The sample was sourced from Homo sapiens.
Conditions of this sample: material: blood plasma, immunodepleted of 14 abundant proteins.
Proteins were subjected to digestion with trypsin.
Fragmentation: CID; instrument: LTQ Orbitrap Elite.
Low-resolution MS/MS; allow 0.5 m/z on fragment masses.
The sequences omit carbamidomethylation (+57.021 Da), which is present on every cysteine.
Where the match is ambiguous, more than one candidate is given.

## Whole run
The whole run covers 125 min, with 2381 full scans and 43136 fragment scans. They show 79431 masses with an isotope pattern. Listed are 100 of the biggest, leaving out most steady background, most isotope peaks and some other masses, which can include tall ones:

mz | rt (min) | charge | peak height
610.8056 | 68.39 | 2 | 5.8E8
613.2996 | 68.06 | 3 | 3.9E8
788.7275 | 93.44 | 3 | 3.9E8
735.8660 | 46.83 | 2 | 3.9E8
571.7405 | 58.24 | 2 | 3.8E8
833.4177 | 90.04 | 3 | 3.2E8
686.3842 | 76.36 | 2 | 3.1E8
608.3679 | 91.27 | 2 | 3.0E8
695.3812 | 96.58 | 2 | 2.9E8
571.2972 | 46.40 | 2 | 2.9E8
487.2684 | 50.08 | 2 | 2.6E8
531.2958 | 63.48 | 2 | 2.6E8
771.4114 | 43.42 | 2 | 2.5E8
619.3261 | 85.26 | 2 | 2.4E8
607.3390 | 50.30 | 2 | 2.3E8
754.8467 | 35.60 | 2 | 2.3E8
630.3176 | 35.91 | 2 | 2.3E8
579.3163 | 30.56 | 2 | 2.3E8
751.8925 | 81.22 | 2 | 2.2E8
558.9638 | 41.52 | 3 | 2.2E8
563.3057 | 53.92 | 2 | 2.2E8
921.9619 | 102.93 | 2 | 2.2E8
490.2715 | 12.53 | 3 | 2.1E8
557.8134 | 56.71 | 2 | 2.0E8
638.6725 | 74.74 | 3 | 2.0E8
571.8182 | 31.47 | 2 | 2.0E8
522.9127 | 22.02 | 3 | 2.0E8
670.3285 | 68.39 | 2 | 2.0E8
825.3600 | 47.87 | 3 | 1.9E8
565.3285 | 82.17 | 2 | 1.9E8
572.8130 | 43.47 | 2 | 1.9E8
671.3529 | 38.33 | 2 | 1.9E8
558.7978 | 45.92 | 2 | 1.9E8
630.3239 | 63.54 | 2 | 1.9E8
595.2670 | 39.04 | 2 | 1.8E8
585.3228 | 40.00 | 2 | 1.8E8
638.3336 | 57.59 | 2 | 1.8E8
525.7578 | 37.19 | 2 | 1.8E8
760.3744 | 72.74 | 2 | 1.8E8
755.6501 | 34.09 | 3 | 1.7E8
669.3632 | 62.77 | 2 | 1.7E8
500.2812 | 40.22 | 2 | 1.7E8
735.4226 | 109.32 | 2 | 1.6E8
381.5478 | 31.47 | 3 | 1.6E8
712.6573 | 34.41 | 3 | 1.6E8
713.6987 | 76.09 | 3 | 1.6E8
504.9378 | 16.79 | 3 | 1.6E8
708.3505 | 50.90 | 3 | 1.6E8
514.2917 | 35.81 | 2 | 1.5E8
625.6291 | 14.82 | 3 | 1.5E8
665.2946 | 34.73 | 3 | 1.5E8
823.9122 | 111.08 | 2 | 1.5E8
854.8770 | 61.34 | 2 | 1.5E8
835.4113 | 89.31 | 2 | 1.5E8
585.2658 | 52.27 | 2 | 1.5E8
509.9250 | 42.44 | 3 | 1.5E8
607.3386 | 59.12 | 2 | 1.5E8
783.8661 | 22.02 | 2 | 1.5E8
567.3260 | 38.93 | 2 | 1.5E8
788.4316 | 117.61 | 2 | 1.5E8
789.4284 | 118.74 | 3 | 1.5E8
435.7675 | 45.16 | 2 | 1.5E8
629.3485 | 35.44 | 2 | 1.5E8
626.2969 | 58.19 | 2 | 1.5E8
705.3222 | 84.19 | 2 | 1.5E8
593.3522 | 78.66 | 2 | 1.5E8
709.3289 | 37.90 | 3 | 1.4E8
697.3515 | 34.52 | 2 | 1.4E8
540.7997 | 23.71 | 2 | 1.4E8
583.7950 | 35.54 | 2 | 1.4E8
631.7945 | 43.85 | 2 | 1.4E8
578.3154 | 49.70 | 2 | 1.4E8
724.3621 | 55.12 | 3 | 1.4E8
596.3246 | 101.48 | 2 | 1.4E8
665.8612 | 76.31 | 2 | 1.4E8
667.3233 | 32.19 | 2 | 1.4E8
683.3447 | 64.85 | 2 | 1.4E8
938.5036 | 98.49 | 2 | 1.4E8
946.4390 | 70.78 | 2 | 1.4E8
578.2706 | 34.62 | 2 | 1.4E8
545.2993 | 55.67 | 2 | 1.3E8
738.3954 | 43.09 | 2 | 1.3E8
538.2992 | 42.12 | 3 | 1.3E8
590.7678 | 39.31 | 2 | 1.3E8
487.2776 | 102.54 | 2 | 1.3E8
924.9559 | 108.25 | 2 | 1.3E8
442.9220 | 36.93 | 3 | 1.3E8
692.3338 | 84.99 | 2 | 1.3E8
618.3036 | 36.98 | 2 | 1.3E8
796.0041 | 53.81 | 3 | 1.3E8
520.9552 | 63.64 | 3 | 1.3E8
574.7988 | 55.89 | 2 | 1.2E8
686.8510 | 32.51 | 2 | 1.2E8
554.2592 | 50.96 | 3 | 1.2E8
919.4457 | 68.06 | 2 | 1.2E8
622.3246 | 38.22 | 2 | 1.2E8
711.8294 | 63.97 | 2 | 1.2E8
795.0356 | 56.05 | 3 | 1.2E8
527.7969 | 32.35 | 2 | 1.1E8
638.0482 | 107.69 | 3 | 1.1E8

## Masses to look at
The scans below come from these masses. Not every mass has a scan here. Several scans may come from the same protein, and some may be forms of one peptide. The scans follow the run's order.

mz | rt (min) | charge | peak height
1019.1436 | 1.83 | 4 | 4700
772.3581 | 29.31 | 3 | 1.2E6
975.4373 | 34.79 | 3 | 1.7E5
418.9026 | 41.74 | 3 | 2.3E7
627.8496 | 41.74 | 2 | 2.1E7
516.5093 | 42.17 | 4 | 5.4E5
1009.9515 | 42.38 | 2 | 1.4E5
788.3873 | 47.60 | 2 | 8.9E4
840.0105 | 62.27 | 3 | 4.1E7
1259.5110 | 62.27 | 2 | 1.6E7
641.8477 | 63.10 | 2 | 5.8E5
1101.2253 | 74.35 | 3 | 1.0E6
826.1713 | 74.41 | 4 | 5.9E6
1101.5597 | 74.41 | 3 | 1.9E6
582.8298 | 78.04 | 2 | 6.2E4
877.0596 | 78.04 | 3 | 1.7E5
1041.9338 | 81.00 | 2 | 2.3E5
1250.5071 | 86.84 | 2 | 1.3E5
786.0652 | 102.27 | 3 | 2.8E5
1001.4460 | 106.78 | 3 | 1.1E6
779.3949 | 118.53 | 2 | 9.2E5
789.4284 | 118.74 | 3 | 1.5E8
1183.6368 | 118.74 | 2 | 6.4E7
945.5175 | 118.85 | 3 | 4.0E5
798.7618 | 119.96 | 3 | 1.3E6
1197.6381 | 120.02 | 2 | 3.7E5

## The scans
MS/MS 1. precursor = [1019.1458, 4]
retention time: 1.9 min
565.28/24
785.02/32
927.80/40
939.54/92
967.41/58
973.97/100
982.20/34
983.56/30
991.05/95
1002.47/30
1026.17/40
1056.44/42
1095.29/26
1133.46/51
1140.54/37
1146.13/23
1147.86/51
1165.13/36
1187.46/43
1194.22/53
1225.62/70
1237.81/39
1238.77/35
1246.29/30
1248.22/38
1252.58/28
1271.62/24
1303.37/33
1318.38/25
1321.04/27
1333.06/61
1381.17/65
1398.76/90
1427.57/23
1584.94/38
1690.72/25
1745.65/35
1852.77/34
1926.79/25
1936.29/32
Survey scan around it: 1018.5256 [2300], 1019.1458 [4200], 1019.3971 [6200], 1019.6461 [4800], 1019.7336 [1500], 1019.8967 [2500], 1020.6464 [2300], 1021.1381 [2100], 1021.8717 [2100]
Assignment: no reliable match

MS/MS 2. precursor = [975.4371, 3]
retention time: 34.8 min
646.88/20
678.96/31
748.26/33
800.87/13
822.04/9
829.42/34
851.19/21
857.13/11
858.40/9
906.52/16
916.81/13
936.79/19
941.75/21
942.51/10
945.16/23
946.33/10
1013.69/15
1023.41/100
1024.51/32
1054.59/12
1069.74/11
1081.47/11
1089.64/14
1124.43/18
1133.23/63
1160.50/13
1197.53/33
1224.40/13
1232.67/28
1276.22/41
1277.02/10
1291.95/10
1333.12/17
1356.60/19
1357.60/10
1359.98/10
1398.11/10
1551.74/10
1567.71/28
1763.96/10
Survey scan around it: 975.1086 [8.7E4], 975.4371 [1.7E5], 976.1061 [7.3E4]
Assignment: TSALSAKSCESNSPFPVHPGTAECCTK picked at isotope +1, 70%; TSALSAKSCESN[Deamidated]SPFPVHPGTAECCTK, 15%; another sequence or form, 15%
Peak labels (best match): y9 = 1023.41, y20(2+) = 1133.23, y23(2+) = 1276.22, y9 isotope = 1024.51, y12(2+) = 678.96, b15 = 1567.71, y22(2+) = 1232.67, y17(2+) = 945.16, y23(3+) or y7-18 = 851.19, y26(3+) or b18-18(2+) = 941.75, y12 = 1356.60, y20-17(2+) or y20-18(2+) = 1124.43, b9 = 906.52, y19(2+) = 1089.64, y14(2+) = 800.87, y10 = 1160.50, b21-18(2+) = 1069.74, y12 isotope = 1357.60, b17 = 1763.96, y22(3+) = 822.04

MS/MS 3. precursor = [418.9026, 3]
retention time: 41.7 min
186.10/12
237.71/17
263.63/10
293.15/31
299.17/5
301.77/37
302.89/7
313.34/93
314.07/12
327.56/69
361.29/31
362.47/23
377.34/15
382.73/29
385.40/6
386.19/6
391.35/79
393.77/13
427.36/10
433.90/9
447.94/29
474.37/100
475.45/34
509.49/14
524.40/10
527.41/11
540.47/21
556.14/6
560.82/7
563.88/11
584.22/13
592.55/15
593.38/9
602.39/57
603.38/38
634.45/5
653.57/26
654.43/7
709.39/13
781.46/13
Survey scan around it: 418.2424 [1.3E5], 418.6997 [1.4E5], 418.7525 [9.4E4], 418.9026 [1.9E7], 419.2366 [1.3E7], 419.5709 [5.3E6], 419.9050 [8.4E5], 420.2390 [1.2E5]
Assignment: AGKEPGLQIWR, 99%
Peak labels: y3 = 474.37, b8(2+) = 391.35, b7(2+) = 327.56, y4 = 602.39, y4(2+) = 301.77, y3 isotope = 475.45, y2 = 361.29, b9(2+) = 447.94, b7 = 653.57, b6 = 540.47, y3(2+) = 237.71, y10(2+) = 592.55, b8 = 781.46, y9(2+) = 563.88, b7 isotope = 654.43

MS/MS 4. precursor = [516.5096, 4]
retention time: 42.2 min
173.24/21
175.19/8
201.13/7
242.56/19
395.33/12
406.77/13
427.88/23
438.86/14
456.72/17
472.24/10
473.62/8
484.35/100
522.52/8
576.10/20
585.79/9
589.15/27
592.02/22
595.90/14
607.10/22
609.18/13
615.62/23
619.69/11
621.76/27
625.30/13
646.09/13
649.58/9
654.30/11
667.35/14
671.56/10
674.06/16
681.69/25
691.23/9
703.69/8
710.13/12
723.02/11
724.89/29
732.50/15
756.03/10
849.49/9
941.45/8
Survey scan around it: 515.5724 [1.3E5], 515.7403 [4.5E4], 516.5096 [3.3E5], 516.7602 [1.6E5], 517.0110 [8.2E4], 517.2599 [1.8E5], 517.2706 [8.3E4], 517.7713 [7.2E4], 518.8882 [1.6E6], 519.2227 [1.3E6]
Assignment: unassigned

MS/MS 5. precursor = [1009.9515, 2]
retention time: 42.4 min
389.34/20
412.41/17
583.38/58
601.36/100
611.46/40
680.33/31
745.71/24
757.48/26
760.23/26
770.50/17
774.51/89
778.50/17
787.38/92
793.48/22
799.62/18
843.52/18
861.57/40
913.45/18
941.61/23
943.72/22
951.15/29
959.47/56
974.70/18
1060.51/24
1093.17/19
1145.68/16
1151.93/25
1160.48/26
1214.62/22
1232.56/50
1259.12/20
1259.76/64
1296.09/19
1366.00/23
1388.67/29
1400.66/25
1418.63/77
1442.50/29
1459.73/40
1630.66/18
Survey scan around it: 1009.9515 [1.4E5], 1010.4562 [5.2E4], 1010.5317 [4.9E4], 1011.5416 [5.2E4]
Assignment: SLTEEAENWGDGEPN[Deamidated]NKK, 85%; SLTEEAENWGDGEPNN[Deamidated]KK, 5%
Peak labels (best match): y5 = 601.36, y7 = 787.38, b13 = 1418.63, y11 = 1259.76, y5-18 = 583.38, y9 = 959.47, b11 = 1232.56, y13 = 1459.73, y12 = 1388.67, b7 = 760.23, b13-18 = 1400.66, b9 = 1060.51, b11-18 = 1214.62, y3 = 389.34, b15 = 1630.66, y7-17 = 770.50, y10 = 1145.68

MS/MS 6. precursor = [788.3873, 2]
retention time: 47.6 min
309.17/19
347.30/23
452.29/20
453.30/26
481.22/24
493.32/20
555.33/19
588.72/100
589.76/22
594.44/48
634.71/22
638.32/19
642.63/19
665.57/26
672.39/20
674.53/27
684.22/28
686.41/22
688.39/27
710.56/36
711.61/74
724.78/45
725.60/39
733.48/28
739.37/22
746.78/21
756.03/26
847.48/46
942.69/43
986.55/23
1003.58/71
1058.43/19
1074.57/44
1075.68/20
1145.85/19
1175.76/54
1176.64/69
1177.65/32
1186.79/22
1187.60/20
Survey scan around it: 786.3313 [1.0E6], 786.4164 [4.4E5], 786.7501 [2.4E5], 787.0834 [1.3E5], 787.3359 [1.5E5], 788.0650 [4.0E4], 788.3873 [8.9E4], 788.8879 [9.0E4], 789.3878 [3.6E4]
Assignment: EATEAAK[Formyl]CNLLAEK, 80%; EATEAAKCNLLAEK[Formyl], 10%; another sequence or form, 10%
Peak labels (best match): y8 = 1003.58, y7 = 847.48, y9 = 1074.57, y12(2+) = 688.39, y8-17 = 986.55, y3 = 347.30, y9 isotope = 1075.68, y8-18(2+) or b9-18(2+) = 493.32, y11(2+) = 638.32, b6-18 = 555.33

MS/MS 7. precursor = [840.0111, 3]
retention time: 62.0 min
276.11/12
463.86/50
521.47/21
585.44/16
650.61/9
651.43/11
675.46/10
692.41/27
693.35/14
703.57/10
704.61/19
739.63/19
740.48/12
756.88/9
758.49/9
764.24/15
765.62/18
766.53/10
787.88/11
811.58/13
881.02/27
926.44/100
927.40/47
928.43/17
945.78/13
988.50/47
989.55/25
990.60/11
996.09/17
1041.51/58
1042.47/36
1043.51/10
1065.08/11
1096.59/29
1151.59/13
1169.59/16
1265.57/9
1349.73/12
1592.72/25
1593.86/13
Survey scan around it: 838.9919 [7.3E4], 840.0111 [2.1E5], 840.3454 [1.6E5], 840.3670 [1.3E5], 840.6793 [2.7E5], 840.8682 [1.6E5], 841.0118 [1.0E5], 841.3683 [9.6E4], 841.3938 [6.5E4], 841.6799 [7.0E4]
Assignment: EVVSLTEACCAEGADPDCYDTR, 90%
Peak labels: y7 = 926.44, y8 = 1041.51, y7(2+) = 463.86, y7 isotope = 927.40, y8 isotope = 1042.47, y15(2+) = 881.02, b15 = 1592.72, y8(2+) = 521.47, b14(2+) = 739.63, y13(2+) = 765.62, y17(2+) = 996.09, y10(2+) = 585.44, y10 = 1169.59, y16(2+) = 945.78, y10-18 = 1151.59, b15 isotope = 1593.86, b8-18 = 811.58, y2 = 276.11, b12 = 1349.73, b15-18(2+) = 787.88, b12(2+) = 675.46, b7 = 758.49

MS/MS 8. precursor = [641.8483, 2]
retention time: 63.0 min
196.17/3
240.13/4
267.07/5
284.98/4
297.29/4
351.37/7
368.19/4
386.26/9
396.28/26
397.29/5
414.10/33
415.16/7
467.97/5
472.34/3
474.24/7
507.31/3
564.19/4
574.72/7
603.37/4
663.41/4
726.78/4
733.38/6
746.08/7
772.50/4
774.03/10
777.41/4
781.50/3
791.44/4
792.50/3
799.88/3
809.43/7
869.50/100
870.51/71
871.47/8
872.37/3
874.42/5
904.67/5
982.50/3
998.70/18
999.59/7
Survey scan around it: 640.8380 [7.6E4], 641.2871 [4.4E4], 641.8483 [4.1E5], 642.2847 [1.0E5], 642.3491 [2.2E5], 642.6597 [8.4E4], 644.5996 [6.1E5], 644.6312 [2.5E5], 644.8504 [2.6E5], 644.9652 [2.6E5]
Assignment: [Formyl]-AGKEPGLQIWR, 70%; AGK[Formyl]EPGLQIWR, 15%; another sequence or form, 15%
Peak labels (best match): y7 = 869.50, y7 isotope = 870.51, b4 = 414.10, b4-18 = 396.28, y8 = 998.70, a4 = 386.26, y8 isotope = 999.59, y3 = 474.24, b8 = 809.43, b4 isotope = 415.16, b3-18 = 267.07, y6 = 772.50, b8-18 = 791.44, b7-18 = 663.41, a8 = 781.50

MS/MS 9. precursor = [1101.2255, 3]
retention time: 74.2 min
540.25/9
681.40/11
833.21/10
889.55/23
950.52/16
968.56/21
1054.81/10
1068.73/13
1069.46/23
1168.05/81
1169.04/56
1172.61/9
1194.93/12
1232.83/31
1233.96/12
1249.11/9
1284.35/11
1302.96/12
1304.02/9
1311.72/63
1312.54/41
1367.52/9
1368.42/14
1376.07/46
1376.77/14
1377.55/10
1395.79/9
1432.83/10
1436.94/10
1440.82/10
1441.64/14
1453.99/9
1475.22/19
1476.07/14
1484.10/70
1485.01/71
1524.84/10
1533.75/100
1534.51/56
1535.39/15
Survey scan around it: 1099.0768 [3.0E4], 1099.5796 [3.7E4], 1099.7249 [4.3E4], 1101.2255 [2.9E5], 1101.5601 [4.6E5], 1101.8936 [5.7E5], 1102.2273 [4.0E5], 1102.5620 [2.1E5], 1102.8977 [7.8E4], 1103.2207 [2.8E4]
Assignment: VHVSEEGTEPEAMLQVLGPKPALPAGTEDTAK, 90%
Peak labels: y30(2+) = 1533.75, y23(2+) = 1168.05, y29(2+) = 1484.10, y27(2+) = 1376.07, y9 = 889.55, b9 = 968.56, b9-18 = 950.52, b6 = 681.40, y17(2+) = 833.21, y21(2+) = 1054.81, y14 = 1395.79

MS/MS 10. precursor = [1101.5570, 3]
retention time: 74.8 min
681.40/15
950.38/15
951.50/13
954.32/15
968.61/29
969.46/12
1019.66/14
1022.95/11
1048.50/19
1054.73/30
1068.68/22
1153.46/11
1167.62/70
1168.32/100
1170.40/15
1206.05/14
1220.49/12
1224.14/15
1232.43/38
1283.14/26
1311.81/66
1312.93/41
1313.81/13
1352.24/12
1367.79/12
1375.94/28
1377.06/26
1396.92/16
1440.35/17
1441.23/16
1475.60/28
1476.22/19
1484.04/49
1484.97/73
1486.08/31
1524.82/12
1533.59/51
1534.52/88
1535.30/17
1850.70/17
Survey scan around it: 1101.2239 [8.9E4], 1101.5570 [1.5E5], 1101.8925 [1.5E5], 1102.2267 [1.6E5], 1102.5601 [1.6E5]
Assignment: VHVSEEGTEPEAMLQ[Deamidated]VLGPKPALPAGTEDTAK, 45%; VHVSEEGTEPEAMLQVLGPKPALPAGTEDTAK picked at isotope +1, 40%; another sequence or form, 15%
Peak labels (best match): y23(2+) = 1168.32, y26(2+) = 1311.81, y30(2+) = 1533.59, b29-18(2+) or y29(2+) = 1484.04, y24(2+) = 1232.43, b9 = 968.61, y31(3+) = 1068.68, b13 = 1396.92, b6 = 681.40, b9-18 = 950.38, y19(2+) = 954.32, y20(2+) = 1019.66, b9 isotope = 969.46, y30-18(2+) = 1524.82, y30(3+) = 1022.95

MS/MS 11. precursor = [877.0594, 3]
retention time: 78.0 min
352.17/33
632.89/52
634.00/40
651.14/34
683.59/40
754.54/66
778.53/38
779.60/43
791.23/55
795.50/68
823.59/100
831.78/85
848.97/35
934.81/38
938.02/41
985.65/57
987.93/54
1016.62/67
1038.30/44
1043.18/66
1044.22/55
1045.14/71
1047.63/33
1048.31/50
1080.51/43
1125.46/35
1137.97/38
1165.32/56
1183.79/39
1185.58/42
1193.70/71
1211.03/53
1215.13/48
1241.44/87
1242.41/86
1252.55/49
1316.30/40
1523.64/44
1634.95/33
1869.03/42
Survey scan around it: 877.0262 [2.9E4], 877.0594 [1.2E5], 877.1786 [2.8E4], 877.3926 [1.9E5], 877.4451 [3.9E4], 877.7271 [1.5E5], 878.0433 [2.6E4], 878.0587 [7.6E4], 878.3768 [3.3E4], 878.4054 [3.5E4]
Assignment: SLGECCDVEDS[Formyl]TTCFNAKGPLLK, 10%; [Formyl]-SLGECCDVEDSTTCFNAKGPLLK, 10%; SLGECCDVEDSTTCFNAK[Formyl]GPLLK, 10%; another sequence or form, 70%
Peak labels (best match): b10 = 1165.32, b17(2+) = 987.93, y21(2+) = 1215.13, b19(2+) = 1080.51, b21(2+) = 1185.58

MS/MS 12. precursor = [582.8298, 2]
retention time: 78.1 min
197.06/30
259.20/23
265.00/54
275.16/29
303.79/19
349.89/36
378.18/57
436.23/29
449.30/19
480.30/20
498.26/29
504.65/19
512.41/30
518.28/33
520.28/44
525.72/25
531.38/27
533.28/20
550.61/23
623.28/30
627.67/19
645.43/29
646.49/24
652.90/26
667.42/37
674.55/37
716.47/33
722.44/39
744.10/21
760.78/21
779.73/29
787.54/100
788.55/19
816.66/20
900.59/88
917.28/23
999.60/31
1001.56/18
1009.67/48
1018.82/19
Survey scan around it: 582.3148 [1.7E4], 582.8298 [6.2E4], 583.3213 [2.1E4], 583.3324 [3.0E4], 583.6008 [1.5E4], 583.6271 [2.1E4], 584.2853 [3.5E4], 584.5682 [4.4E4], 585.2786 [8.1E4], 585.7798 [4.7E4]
Assignment: [Formyl]-HVLAAWALGAK, 85%; another sequence or form, 15%
Peak labels: y8 = 787.54, y9 = 900.59, b3 = 378.18, b2 = 265.00, b5 = 520.28, y7 = 716.47, y10 = 999.60, y6 = 645.43, y3 = 275.16, y8 isotope = 788.55, b4 = 449.30

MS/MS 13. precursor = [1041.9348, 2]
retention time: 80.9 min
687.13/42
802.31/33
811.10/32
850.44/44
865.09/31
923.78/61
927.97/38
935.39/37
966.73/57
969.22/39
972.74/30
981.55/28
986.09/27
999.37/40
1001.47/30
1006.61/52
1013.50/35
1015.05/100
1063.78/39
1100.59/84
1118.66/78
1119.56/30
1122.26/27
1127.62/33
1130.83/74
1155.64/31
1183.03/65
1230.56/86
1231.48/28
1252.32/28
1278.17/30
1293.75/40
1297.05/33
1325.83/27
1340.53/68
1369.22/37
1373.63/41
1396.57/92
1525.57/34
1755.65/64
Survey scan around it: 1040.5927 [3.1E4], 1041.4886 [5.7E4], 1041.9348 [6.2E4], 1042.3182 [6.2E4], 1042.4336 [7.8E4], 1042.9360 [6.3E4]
Assignment: [Formyl]-GQELCADYSENTFTEYK, 35%; another sequence or form, 65%
Peak labels: y11 = 1396.57, y9 = 1118.66, b15-18 = 1755.65, b6 or y5 = 687.13, y16(2+) = 999.37, y15(2+) = 935.39, b13-18 = 1525.57, b7 = 802.31, y9 isotope = 1119.56

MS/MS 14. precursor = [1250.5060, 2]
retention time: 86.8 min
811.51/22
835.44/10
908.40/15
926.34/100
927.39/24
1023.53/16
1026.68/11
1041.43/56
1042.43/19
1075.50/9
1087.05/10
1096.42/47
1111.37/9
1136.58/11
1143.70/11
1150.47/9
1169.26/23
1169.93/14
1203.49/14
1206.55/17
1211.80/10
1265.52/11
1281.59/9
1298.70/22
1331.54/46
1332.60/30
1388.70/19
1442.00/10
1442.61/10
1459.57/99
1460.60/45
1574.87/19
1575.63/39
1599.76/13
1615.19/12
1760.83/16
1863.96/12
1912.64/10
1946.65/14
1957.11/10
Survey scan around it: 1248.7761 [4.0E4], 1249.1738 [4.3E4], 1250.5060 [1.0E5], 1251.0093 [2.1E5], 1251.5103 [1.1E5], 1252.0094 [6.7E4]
Assignment: EVVSLT[Dehydrated]EACCAEGADPDCYDTR, 15%; EVVS[Dehydrated]LTEACCAEGADPDCYDTR, 15%; EVVSLTE[Dehydrated]ACCAEGADPDCYDTR, 10%; another sequence or form, 60%
Peak labels (best match): y7 = 926.34, b14 = 1459.57, y8 = 1041.43, b12 = 1331.54, b14 isotope = 1460.60, b12 isotope = 1332.60, y7 isotope = 927.39, b8 = 811.51, y11 = 1298.70, y8 isotope = 1042.43, b15 = 1574.87, b13 = 1388.70, y15 = 1760.83, y8-18 = 1023.53, y7-18 = 908.40, b18 = 1946.65, y20(2+) = 1136.58, y19(2+) = 1087.05, y11-17 = 1281.59

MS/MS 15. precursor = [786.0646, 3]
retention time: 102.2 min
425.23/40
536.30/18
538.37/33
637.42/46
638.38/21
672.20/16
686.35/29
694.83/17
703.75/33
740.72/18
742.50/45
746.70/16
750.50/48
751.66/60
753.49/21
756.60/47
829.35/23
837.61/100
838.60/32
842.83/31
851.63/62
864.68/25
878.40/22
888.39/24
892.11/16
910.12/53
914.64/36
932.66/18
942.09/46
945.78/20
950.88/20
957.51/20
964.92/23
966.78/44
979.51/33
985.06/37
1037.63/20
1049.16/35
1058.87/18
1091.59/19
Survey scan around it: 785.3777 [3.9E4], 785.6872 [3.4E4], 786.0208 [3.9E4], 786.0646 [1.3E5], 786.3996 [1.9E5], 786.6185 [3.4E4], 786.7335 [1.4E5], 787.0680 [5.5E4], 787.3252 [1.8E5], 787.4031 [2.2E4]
Assignment: [Formyl]-EFSHLGKEDFTSLSLVLYSR, 35%; EFS[Formyl]HLGKEDFTSLSLVLYSR, 35%; another sequence or form, 30%
Peak labels (best match): y7 = 837.61, b15-18(2+) = 851.63, b16(2+) = 910.12, y6 = 750.50, y5 = 637.42, b17(2+) = 966.78, y3 = 425.23, y16(2+) = 914.64, y4 = 538.37, b12(2+) = 703.75, y7 isotope = 838.60, y14(2+) = 829.35, y5 isotope = 638.38, y9 = 1037.63, b17-18(2+) = 957.51, b9(2+) or b14(3+) = 536.30, y8-18 = 932.66, b12-18(2+) = 694.83

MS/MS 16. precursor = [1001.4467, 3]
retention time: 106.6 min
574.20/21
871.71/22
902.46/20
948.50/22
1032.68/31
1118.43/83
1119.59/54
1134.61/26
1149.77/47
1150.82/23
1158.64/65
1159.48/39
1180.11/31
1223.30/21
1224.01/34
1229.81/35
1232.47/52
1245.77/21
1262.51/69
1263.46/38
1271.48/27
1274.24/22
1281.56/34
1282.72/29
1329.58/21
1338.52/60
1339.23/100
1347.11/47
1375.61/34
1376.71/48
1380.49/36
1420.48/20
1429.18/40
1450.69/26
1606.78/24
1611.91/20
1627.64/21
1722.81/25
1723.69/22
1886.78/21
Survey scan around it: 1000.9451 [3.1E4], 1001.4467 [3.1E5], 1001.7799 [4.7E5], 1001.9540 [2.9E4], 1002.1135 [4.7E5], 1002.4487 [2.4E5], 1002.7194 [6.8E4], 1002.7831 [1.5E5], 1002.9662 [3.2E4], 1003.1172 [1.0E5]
Assignment: ELS[Formyl]SFIDKGQELCADYSENTFTEYK, 35%; ELSS[Formyl]FIDKGQELCADYSENTFTEYK, 35%; [Formyl]-ELSSFIDKGQELCADYSENTFTEYK, 20%; another sequence or form, 10%
Peak labels (best match): y9 = 1118.43, b11 = 1262.51, b20(2+) = 1158.64, y9 isotope = 1119.59, b21(2+) = 1232.47, y19(2+) = 1149.77, b23(2+) = 1347.11, b11 isotope = 1263.46, y23(2+) = 1380.49, b12 = 1375.61, y10 = 1281.56, b14 = 1606.78, b8 = 948.50, y13 = 1627.64, b5-18 = 574.20, y7 = 902.46

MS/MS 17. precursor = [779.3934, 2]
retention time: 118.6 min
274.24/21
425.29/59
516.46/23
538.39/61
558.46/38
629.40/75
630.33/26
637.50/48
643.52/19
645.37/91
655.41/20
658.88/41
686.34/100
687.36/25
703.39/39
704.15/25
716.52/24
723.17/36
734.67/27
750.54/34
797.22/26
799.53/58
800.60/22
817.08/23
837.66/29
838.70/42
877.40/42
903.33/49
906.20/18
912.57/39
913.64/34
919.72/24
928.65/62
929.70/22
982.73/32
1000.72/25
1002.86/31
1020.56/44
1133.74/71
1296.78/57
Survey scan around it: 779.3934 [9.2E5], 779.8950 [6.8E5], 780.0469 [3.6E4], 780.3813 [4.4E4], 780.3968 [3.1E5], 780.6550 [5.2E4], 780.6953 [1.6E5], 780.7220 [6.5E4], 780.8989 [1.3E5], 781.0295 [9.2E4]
Assignment: [Formyl]-EDFTSLSLVLYSR, 85%; another sequence or form, 15%
Peak labels: b10 = 1133.74, y4 = 538.39, y3 = 425.29, b11 = 1296.78, y5 = 637.50, b9 = 1020.56, b6-18 = 703.39, y6 = 750.54, y7 = 837.66, y11(2+) = 643.52

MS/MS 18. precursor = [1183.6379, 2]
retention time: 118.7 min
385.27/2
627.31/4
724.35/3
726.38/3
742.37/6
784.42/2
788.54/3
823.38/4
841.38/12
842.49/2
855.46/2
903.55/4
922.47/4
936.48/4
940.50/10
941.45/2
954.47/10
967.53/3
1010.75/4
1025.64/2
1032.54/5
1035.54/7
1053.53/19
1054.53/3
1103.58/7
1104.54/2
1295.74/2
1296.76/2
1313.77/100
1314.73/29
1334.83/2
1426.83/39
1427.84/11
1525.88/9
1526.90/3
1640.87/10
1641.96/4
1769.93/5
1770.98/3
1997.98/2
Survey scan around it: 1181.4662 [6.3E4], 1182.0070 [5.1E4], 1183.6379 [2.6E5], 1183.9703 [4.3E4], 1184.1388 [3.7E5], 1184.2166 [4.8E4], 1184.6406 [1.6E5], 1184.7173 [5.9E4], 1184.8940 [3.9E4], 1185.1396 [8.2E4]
Assignment: VPTADLEDVLPLAEDITNILSK, 99%
Peak labels: y12 = 1313.77, y13 = 1426.83, y12 isotope = 1314.73, b10 = 1053.53, b8 = 841.38, y13 isotope = 1427.84, y15 = 1640.87, b9 = 940.50, y14 = 1525.88, y10 = 1103.58, b10-18 = 1035.54, y9 = 1032.54, y16 = 1769.93, b8-18 = 823.38, b9-18 = 922.47, y15 isotope = 1641.96, y8 = 903.55, b10 isotope = 1054.53, b7 = 726.38, y14 isotope = 1526.90, y16 isotope = 1770.98, y7 = 788.54, b13 = 1334.83, y12-18 = 1295.74, y10 isotope = 1104.54, b8 isotope = 842.49, b9 isotope = 941.45, a10 = 1025.64, y18 = 1997.98

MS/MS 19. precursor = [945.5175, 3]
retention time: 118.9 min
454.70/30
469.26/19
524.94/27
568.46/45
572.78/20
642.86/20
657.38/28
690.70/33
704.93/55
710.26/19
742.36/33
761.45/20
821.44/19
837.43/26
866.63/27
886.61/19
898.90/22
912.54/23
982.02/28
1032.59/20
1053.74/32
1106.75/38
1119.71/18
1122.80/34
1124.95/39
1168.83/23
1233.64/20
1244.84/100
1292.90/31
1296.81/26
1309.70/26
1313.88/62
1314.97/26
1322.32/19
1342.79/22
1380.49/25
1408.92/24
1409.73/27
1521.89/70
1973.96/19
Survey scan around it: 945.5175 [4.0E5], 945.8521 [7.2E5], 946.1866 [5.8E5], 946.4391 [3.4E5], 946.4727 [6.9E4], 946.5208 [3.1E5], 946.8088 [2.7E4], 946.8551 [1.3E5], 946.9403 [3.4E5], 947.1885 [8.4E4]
Assignment: [Formyl]-LAQKVPTADLEDVLPLAEDITNILSK, 40%; another sequence or form, 60%
Peak labels: b23(2+) = 1244.84, b14 = 1521.89, y12 = 1313.88, b13(2+) = 704.93, b5 = 568.46, y6-18 or y12(2+) = 657.38, b16(2+) = 866.63, y12-17 = 1296.81, b12 = 1309.70, b8 = 837.43, y12 isotope = 1314.97, b13 or y13-18 = 1408.92, y25(3+) = 898.90, b14(2+) = 761.45, y9 = 1032.59, b4 = 469.26, y8-17 = 886.61, y15(2+) = 821.44

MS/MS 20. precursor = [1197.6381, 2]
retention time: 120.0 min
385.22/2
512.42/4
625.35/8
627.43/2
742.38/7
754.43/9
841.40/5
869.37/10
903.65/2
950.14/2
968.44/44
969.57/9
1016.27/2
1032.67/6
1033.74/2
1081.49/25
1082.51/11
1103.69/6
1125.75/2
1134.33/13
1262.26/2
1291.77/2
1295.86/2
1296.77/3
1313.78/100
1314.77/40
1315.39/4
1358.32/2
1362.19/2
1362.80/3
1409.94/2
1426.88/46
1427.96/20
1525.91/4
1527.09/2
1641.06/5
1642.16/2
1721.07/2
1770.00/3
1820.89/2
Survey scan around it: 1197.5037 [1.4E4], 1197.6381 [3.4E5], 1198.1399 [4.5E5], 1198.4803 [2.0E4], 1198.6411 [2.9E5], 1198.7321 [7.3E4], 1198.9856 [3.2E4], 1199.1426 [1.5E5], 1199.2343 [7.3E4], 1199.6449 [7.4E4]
Relative to scan 18, the neutral mass is about 28.00 Da heavier. Recurring here: that scan's y8, y9, y10, y12, y13, y14, y15 and y16. Moved by the same mass: that scan's b7 to 754.43, b8 to 869.37, b9 to 968.44, b10 to 1081.49, b13 to 1362.80.
Assignment: [Formyl]-VPTADLEDVLPLAEDITNILSK, 90%
Peak labels: y12 = 1313.78, y13 = 1426.88, b9 = 968.44, y12 isotope = 1314.77, b10 = 1081.49, y13 isotope = 1427.96, y21(2+) = 1134.33, b10 isotope = 1082.51, b8 = 869.37, b7 = 754.43, b9 isotope = 969.57, b6 = 625.35, y9 = 1032.67, y10 = 1103.69, y15 = 1641.06, a8 = 841.40, y14 = 1525.91, b5 = 512.42, y12-17 = 1296.77, b13 = 1362.80, y16 = 1770.00, y12-18 = 1295.86, b12 = 1291.77, y13-17 = 1409.94, y8 = 903.65, b17 = 1820.89, y14 isotope = 1527.09, y9 isotope = 1033.74, y15 isotope = 1642.16

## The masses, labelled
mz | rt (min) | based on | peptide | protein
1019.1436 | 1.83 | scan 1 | unlabelled | -
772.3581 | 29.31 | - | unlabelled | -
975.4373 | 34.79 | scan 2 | TSALSAKSCESNSPFPVHPGTAECCTK picked at isotope +1 (uncertain) | GC
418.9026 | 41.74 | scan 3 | AGKEPGLQIWR | GSN
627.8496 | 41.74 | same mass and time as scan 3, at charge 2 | AGKEPGLQIWR | GSN
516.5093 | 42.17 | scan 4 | unlabelled | -
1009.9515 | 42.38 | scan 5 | SLTEEAENWGDGEPN[Deamidated]NKK (site uncertain) | SELL
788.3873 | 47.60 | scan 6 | EATEAAK[Formyl]CNLLAEK (site uncertain) | AHSG
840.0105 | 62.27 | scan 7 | EVVSLTEACCAEGADPDCYDTR | GC
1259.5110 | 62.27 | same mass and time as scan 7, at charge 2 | EVVSLTEACCAEGADPDCYDTR | GC
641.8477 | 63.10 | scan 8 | [Formyl]-AGKEPGLQIWR (site uncertain) | GSN
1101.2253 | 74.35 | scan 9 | VHVSEEGTEPEAMLQVLGPKPALPAGTEDTAK | GSN
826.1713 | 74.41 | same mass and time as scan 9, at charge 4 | VHVSEEGTEPEAMLQVLGPKPALPAGTEDTAK | GSN
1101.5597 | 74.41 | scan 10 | VHVSEEGTEPEAMLQ[Deamidated]VLGPKPALPAGTEDTAK (only a guess) | GSN, if the peptide is right
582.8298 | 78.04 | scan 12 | [Formyl]-HVLAAWALGAK | DBH
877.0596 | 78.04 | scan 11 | SLGECCDVEDS[Formyl]TTCFNAKGPLLK (only a guess) | GC, if the peptide is right
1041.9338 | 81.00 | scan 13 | [Formyl]-GQELCADYSENTFTEYK (only a guess) | GC, if the peptide is right
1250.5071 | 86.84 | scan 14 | EVVSLT[Dehydrated]EACCAEGADPDCYDTR (only a guess) | GC, if the peptide is right
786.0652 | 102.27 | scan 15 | [Formyl]-EFSHLGKEDFTSLSLVLYSR (only a guess) | GC, if the peptide is right
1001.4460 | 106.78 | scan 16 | ELS[Formyl]SFIDKGQELCADYSENTFTEYK (site uncertain) | GC
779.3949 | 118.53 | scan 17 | [Formyl]-EDFTSLSLVLYSR | GC
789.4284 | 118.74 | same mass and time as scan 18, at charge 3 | VPTADLEDVLPLAEDITNILSK | GC
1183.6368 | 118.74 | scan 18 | VPTADLEDVLPLAEDITNILSK | GC
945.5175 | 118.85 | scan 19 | [Formyl]-LAQKVPTADLEDVLPLAEDITNILSK (only a guess) | GC, if the peptide is right
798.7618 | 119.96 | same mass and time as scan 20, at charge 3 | [Formyl]-VPTADLEDVLPLAEDITNILSK | GC
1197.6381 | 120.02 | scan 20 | [Formyl]-VPTADLEDVLPLAEDITNILSK | GC

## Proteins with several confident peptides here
- Scans 2, 7, 16, 17, 18 and 20: 5 peptides of Vitamin D-binding protein (GC, P02774). These scans cover residues 38-50, 66-114, 243-264 and 395-419 of its 474 residues. Scans 11, 13, 14, 15 and 19 may belong here too.
- Scans 3, 8 and 9: 2 peptides of Gelsolin (GSN, P06396). These scans cover residues 62-72 and 258-289 of its 782 residues. Scan 10 may belong here too.